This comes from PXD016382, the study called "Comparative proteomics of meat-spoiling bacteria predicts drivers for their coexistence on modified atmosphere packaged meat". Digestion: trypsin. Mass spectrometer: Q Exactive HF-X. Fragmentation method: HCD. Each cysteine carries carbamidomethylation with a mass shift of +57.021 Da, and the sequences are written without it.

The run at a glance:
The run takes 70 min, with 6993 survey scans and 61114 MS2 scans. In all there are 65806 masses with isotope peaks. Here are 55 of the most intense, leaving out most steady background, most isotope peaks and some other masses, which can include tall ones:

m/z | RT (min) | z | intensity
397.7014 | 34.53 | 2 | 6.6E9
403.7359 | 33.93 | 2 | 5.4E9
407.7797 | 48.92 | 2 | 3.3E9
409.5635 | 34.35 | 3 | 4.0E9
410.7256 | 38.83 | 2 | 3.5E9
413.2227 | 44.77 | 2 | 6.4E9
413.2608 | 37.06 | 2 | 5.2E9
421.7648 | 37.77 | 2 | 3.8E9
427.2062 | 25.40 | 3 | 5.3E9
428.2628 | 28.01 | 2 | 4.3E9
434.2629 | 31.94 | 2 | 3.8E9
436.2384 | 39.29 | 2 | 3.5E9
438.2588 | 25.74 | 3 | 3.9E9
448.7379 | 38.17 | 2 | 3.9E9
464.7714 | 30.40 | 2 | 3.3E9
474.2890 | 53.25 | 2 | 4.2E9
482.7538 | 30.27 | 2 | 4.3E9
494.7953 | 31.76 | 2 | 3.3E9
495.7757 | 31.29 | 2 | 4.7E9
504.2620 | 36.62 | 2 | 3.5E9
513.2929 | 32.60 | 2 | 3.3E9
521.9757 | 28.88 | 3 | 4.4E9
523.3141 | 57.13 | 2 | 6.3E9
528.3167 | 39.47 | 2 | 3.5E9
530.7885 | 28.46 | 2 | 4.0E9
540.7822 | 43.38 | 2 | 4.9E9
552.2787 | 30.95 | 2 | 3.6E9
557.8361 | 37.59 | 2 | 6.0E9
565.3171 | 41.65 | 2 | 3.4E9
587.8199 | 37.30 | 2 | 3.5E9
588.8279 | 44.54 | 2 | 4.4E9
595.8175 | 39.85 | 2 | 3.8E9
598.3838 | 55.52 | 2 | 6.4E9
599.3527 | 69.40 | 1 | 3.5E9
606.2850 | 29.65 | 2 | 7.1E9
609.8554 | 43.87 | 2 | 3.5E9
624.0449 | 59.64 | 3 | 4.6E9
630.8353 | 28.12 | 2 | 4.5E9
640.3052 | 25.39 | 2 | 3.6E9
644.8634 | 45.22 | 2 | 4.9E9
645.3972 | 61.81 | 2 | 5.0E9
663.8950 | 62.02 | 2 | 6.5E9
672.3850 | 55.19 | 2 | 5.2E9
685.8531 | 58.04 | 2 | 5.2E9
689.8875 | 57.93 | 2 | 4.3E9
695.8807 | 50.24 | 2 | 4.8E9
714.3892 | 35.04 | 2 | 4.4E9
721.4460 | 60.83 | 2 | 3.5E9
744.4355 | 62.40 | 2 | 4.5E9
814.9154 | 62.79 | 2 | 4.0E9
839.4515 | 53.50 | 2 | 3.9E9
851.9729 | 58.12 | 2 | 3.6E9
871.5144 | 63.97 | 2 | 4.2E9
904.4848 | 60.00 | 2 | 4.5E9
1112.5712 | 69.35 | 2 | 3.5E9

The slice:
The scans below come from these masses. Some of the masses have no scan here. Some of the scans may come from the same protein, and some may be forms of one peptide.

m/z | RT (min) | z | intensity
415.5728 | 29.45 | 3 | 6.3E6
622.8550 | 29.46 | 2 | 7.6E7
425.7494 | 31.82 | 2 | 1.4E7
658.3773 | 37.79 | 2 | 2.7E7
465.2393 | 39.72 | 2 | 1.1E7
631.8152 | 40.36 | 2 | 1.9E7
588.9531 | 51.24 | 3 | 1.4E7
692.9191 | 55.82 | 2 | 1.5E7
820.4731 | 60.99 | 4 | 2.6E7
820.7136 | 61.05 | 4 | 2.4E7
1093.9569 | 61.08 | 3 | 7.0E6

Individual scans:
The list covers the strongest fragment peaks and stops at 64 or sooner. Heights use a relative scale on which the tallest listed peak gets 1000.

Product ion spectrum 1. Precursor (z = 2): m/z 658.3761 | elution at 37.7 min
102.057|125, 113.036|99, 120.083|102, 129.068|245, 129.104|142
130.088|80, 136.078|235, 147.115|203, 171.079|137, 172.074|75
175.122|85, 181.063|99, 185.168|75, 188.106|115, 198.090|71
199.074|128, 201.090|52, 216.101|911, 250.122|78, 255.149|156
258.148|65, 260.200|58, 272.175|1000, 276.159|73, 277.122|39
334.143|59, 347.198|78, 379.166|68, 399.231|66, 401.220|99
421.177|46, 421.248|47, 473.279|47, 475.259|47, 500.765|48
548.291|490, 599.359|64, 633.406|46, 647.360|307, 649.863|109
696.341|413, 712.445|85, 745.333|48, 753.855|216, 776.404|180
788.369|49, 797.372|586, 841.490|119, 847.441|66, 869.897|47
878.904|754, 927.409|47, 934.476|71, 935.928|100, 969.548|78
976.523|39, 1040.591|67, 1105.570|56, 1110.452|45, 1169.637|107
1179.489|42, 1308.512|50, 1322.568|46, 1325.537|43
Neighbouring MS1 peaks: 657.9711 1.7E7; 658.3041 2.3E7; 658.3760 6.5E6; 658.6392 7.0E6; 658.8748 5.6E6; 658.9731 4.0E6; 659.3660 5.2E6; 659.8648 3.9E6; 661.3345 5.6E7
What each peak is:
mz,ion
147.115,y1 +K
276.159,y2 +E
347.198,y3 +A
475.259,y4 +Q
599.359,b5
712.445,b6 +L
841.490,b7 +E
421.248,b7^2
969.548,b8 +Q
1040.591,b9 +A
1169.637,b10 +E
129.104,y1-H2O
130.088,y1-NH3
258.148,y2-H2O
649.863,p-NH3^2
102.057,imm E
Candidates, best first:
1. RLETVLEQAEK, 90%
Probably mixed in: TNYSDGRDESAEVFEPR (3+), giving y1 175.122, b2 216.101, y2 272.175, b3 379.166, y3 401.220, y4 548.291, y5 647.360, y6 776.404, y7 847.441, y8 934.476, b12 1325.537

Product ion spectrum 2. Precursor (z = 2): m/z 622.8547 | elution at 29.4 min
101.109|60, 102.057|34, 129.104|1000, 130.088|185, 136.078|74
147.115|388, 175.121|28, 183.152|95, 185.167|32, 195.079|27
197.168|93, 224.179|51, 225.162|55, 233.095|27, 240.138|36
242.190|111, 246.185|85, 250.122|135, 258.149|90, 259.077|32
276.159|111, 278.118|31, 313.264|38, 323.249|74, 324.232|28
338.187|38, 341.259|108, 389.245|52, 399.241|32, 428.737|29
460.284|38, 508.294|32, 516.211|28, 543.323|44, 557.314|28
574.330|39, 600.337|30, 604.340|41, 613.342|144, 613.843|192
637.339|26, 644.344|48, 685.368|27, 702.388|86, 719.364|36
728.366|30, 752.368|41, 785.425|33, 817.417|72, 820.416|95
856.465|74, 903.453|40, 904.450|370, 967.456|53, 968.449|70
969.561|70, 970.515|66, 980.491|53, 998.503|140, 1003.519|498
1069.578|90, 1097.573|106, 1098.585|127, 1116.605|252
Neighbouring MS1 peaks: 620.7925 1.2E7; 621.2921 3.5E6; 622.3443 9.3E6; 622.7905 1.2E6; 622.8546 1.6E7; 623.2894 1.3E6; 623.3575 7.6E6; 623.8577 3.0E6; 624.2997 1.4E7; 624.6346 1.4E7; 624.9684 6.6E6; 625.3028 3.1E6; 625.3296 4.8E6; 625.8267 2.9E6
What each peak is:
mz,ion
147.115,y1 +K
276.159,y2 +E
389.245,y3 +L
460.284,y4 +A
574.330,y5 +N
702.388,y6 +Q
817.417,y7 +D
904.450,y8 +S
1003.519,y9 +V
1116.605,y10 +L
242.190,b2 +KL
341.259,b3 +V
543.323,b5 +SD
785.425,b7 +QN
856.465,b8 +A
428.737,b8^2
1098.585,b10 +LE
129.104,y1-H2O
130.088,y1-NH3
258.149,y2-H2O
685.368,y6-NH3
224.179,b2-H2O
225.162,b2-NH3
323.249,b3-H2O
324.232,b3-NH3
101.109,a1
313.264,a3
102.057,imm E
Candidates, best first:
1. KLVSDQNALEK, 99%

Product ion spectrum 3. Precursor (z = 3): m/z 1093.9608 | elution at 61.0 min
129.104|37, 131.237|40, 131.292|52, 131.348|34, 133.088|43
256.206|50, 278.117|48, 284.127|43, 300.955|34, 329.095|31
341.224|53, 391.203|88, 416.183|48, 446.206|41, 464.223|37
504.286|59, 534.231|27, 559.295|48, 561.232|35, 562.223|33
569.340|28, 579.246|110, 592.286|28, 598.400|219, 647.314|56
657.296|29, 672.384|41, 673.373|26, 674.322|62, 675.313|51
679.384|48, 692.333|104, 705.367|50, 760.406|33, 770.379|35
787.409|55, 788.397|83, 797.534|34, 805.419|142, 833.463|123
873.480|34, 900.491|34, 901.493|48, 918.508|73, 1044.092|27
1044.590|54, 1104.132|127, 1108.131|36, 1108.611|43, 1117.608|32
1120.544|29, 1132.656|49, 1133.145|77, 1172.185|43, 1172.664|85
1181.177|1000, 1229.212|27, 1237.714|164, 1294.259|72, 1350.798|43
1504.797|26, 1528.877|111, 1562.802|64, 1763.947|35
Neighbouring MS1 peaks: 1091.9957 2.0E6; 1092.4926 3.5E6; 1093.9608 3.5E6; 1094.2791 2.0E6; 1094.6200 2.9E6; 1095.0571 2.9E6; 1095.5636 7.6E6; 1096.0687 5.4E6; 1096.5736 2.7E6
What each peak is:
mz,ion
598.400,y5
797.534,y7 +AK
1528.877,y13
1104.132,y19^2
1181.177,y21^2 +PG
1237.714,y22^2 +L
1294.259,y23^2 +L
1350.798,y24^2 +L
416.183,b4
579.246,b5 +Y
692.333,b6 +L
805.419,b7 +L
918.508,b8 +L
129.104,y1-H2O
1172.664,y21-NH3^2
284.127,b3-H2O
562.223,b5-NH3
674.322,b6-H2O
675.313,b6-NH3
787.409,b7-H2O
788.397,b7-NH3
900.491,b8-H2O
391.203,internal NYL
464.223,internal SVNY
504.286,internal NYLL
679.384,internal PPNELK
901.493,b8-H2O+i
Candidates, best first:
1. DSVNYLLLPGPPNELKPMFLNEAKPLLQK isolated at M+1, 90%

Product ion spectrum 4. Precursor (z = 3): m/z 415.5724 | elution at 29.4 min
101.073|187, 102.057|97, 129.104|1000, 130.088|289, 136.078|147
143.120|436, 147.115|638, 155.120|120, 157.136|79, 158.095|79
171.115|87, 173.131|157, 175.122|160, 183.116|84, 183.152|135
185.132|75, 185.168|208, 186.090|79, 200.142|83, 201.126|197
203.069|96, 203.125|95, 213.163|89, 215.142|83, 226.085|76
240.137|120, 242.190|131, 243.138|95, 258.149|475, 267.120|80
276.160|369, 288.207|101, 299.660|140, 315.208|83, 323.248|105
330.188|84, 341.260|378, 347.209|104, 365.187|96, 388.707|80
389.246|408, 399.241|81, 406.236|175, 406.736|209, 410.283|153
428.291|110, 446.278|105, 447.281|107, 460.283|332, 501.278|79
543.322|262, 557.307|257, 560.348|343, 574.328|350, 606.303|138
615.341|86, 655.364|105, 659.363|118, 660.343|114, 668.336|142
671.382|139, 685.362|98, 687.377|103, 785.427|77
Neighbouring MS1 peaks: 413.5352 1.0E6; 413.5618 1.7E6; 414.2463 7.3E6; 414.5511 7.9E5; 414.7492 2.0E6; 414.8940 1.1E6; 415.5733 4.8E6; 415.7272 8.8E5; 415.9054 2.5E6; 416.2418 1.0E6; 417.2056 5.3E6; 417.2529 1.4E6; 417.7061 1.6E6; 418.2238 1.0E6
Same neutral mass as scan 2, in a different charge state and at about the same time. Recurring here: scan 2's b3, b5, b7, y1, y2, y3, y4 and y5.
What each peak is:
mz,ion
147.115,y1 +K
276.160,y2 +E
389.246,y3 +L
460.283,y4 +A
574.328,y5 +N
242.190,b2 +KL
341.260,b3 +V
428.291,b4 +S
543.322,b5 +D
671.382,b6 +Q
785.427,b7 +N
129.104,y1-H2O
130.088,y1-NH3
258.149,y2-H2O
557.307,y5-NH3
685.362,y6-NH3
323.248,b3-H2O
410.283,b4-H2O
101.073,imm Q
102.057,imm E
Candidates, best first:
1. KLVSDQNALEK, 99%

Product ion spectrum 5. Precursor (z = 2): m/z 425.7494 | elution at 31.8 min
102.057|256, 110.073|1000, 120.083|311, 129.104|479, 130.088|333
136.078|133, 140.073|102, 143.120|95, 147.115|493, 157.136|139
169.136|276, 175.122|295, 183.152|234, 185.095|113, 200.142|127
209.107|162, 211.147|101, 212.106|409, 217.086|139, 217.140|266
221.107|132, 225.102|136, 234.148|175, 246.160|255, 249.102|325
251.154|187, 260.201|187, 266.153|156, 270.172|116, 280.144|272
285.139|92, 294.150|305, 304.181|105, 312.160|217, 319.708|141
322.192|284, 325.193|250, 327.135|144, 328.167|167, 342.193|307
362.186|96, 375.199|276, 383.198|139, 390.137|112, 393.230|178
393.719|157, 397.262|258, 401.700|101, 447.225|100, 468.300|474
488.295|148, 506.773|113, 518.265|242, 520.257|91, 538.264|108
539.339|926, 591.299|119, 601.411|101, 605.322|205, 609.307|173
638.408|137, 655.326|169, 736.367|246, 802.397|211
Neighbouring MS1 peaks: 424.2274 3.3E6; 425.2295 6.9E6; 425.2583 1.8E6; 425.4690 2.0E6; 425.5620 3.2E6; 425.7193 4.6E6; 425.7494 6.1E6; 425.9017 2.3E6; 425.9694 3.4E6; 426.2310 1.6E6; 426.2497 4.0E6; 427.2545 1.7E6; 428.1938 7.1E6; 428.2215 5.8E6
What each peak is:
mz,ion
147.115,y1 +K
260.201,y2 +L
397.262,y3 +H
468.300,y4 +A
539.339,y5 +A
270.172,y5^2
638.408,y6 +V
319.708,y6^2
312.160,b3 +(pyro)-QTV
383.198,b4 +A
591.299,b6 +AH
129.104,y1-H2O
130.088,y1-NH3
294.150,b3-H2O
185.095,a2
280.144,internal AAH
322.192,internal AHL
393.230,internal AAHL
110.073,imm H
Candidates, best first:
1. (pyro)-QTVAAHLK, 99%

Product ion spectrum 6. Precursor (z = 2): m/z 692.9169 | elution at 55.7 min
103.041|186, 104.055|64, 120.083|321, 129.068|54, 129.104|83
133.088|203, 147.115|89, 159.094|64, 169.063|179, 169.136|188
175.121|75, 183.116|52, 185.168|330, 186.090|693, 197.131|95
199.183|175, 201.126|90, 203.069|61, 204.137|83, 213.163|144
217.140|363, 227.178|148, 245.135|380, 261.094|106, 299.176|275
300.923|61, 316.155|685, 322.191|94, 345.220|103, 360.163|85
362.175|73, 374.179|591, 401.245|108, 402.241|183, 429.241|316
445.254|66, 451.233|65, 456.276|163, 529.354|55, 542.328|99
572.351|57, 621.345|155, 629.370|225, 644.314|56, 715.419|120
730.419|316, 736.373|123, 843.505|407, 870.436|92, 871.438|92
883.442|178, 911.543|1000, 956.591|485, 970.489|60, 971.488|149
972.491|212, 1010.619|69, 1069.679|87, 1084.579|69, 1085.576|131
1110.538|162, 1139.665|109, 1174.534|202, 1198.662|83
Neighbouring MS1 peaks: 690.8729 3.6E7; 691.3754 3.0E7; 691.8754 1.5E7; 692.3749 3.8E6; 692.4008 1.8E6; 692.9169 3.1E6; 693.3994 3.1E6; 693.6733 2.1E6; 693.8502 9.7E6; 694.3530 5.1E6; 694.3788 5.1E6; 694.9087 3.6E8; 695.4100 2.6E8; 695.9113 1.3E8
What each peak is:
mz,ion
147.115,y1 +K
345.220,y3 +PT
402.241,y4 +G
572.351,y6 +GL
629.370,y7 +G
730.419,y8 +T
843.505,y9 +L
956.591,y10 +I
1069.679,y11 +I
203.069,b2 +SD
316.155,b3 +L
429.241,b4 +I
542.328,b5 +I
129.104,y1-H2O
401.245,a4
Candidates, best first:
1. SDLIILTGGLGPTK, 99%
Probably mixed in: VLGSM(ox)FDGIEFR (2+), giving y1 175.121, b2 213.163, y2 322.191, y3 451.233, y5 621.345, y6 736.373, y7 883.442, y10 1174.534

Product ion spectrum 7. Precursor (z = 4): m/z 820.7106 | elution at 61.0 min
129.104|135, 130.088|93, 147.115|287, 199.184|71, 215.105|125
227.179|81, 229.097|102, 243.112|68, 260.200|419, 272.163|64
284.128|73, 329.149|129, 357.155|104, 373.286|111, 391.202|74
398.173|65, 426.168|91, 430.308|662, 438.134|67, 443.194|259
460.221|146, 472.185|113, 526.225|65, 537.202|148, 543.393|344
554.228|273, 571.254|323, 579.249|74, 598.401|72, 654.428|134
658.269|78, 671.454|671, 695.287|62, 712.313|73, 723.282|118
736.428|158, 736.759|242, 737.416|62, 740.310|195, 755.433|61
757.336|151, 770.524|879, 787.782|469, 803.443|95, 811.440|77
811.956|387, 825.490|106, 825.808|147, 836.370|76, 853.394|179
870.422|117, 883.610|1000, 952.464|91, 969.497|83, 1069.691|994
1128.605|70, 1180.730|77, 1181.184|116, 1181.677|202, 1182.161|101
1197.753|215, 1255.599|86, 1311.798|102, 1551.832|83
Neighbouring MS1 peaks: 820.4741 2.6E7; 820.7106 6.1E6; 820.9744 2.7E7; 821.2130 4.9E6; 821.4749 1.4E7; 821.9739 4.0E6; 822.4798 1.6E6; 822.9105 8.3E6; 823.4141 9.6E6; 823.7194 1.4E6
What each peak is: none made
Candidates, best first: no confident match

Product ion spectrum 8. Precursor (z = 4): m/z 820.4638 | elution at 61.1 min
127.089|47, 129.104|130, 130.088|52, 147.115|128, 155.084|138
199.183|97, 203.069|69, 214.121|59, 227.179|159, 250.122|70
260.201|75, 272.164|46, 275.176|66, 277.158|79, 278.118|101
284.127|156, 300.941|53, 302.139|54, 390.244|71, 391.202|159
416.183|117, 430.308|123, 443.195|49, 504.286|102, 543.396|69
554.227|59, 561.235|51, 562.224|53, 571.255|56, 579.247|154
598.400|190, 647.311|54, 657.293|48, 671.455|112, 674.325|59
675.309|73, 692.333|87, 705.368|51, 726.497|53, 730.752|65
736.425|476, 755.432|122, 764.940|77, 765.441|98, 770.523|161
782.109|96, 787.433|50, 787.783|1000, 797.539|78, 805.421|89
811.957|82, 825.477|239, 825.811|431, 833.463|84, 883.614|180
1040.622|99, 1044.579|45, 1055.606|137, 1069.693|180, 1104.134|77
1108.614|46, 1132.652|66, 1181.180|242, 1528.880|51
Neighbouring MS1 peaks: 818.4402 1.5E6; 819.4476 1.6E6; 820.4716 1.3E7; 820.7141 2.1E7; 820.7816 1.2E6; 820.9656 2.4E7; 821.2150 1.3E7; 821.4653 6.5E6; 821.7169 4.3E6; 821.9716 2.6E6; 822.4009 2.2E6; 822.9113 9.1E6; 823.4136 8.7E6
What each peak is:
mz,ion
147.115,y1 +K
275.176,y2 +Q
598.400,y5 +PLL
726.497,y6 +K
797.539,y7 +A
1040.622,y9 +NE
1528.880,y13
764.940,y13^2
1055.606,y18^2
1104.134,y19^2 +P
736.425,y19^3
1132.652,y20^2 +G
755.432,y20^3
1181.180,y21^2 +P
787.783,y21^3
825.477,y22^3 +L
203.069,b2 +DS
302.139,b3 +V
416.183,b4 +N
579.247,b5 +Y
692.333,b6 +L
805.421,b7 +L
129.104,y1-H2O
130.088,y1-NH3
284.127,b3-H2O
561.235,b5-H2O
562.224,b5-NH3
674.325,b6-H2O
675.309,b6-NH3
127.089,internal PG-CO
155.084,internal PG
199.183,internal LL-CO
214.121,internal VN
227.179,internal LL
250.122,internal NY-CO
277.158,internal YL
278.118,internal NY
390.244,internal YLL
391.202,internal NYL
504.286,internal NYLL
765.441,y13^2+i
825.811,y22^3+i
Candidates, best first:
1. DSVNYLLLPGPPNELKPMFLNEAKPLLQK, 99%

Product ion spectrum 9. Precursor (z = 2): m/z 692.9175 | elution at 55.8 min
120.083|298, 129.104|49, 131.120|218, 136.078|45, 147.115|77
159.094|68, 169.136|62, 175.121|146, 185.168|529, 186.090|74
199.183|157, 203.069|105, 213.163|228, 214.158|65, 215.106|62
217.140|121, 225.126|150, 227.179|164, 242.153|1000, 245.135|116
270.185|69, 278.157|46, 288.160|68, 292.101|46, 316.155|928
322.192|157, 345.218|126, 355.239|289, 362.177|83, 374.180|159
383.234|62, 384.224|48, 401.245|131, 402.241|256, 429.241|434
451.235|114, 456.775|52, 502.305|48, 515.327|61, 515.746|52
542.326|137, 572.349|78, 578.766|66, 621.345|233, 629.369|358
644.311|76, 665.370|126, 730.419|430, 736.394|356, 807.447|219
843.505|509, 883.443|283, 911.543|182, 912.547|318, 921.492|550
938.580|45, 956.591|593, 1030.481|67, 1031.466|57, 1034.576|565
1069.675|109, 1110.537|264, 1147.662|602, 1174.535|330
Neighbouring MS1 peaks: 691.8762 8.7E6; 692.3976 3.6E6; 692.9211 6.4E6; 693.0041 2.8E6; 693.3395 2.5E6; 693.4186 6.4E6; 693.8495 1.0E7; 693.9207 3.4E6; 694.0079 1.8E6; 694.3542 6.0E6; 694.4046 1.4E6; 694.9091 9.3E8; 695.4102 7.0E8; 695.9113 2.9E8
Same precursor as scan 6 and at about the same time. Shared peaks include that scan's y3, y4, y6, y7, y8, y9, y10 and y11.
What each peak is:
mz,ion
147.115,y1 +K
345.218,y3 +PT
402.241,y4 +G
515.327,y5 +L
572.349,y6 +G
629.369,y7 +G
730.419,y8 +T
843.505,y9 +L
956.591,y10 +I
1069.675,y11 +I
203.069,b2 +SD
316.155,b3 +L
429.241,b4 +I
542.326,b5 +I
129.104,y1-H2O
938.580,y10-H2O
288.160,a3
401.245,a4
Candidates, best first:
1. SDLIILTGGLGPTK, 99%
Probably mixed in: VLGSM(ox)FDGIEFR (2+), giving y1 175.121, b2 213.163, b3 270.185, y2 322.192, y3 451.235, y5 621.345, y7 883.443, y8 1030.481, y10 1174.535

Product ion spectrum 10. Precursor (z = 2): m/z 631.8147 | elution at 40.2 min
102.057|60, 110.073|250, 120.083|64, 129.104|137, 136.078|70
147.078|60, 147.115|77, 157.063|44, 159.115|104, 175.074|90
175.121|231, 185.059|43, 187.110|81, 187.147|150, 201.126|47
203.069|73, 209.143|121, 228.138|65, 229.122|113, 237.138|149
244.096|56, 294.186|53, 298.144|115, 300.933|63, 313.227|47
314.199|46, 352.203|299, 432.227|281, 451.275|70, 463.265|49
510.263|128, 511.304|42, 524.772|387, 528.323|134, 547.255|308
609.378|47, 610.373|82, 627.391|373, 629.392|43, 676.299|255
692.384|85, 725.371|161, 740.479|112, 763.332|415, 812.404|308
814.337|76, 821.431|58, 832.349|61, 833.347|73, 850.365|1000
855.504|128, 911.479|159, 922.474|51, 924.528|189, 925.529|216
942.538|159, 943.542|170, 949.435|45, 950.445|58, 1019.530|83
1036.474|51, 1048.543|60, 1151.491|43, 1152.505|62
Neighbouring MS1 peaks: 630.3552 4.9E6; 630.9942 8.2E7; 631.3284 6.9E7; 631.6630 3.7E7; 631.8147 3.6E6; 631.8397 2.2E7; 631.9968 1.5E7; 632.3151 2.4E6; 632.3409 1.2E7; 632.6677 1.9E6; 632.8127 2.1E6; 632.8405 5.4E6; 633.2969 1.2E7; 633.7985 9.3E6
What each peak is:
mz,ion
175.121,y1 +R
692.384,y6
821.431,y7 +E
922.474,y8 +T
1019.530,y9 +P
510.263,y9^2
244.096,b2 +EN
102.057,a1
Candidates, best first:
1. ENPTESLMVSR, 90%
Probably mixed in: KALNTVIDSVSSEDQER (3+), giving b3 313.227, y3 432.227, b5 528.323, y4 547.255, b6 627.391, y5 676.299, b7 740.479, y6 763.332, y7 850.365, b8 855.504, b9 942.538, y8 949.435, y10 1151.491

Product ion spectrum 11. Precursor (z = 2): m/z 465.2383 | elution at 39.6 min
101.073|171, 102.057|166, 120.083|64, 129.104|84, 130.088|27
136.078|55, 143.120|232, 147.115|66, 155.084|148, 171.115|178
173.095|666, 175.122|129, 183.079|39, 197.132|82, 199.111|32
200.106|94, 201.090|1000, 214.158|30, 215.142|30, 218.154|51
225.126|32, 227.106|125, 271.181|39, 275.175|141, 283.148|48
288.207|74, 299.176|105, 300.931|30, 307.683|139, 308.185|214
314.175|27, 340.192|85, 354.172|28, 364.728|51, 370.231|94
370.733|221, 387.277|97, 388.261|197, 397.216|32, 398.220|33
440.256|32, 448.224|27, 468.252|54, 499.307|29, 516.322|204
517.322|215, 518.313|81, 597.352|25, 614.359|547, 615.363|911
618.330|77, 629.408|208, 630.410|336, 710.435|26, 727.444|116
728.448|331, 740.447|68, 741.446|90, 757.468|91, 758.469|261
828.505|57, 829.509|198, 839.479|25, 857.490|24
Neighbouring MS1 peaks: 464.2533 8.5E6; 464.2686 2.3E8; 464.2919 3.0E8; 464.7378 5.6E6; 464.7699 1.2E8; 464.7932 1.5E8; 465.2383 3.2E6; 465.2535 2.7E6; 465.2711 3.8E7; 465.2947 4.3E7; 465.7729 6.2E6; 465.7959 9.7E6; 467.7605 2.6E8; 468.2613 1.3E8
What each peak is:
mz,ion
175.122,y1 +R
448.224,y4 +GES
618.330,y6 +GI
283.148,a2
120.083,imm F
136.078,imm Y
Candidates, best first:
1. FYGIGESR isolated at M+1, 30%
2. other, 70%

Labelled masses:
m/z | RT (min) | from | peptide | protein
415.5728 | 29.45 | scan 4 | KLVSDQNALEK | cinA
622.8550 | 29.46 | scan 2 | KLVSDQNALEK | cinA
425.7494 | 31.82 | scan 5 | (pyro)-QTVAAHLK | cinA
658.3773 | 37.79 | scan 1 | RLETVLEQAEK | cinA
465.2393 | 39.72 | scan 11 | FYGIGESR isolated at M+1 (only a guess) | cinA, if the peptide is right
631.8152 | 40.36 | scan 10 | ENPTESLMVSR | cinA
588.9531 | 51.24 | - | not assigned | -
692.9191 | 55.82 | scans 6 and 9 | SDLIILTGGLGPTK | cinA
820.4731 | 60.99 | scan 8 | DSVNYLLLPGPPNELKPMFLNEAKPLLQK | cinA
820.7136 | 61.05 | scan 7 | not assigned | -
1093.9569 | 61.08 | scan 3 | DSVNYLLLPGPPNELKPMFLNEAKPLLQK isolated at M+1 | cinA

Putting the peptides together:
- Scans 1, 2, 3, 4, 5, 6, 8, 9 and 10: 6 peptides of Putative competence-damage inducible protein (cinA, A0A7Z8G3Z2). These scans cover residues 48-58, 60-73, 79-86, 88-98 and 142-181 of its 420 residues. Scan 11 may belong here too.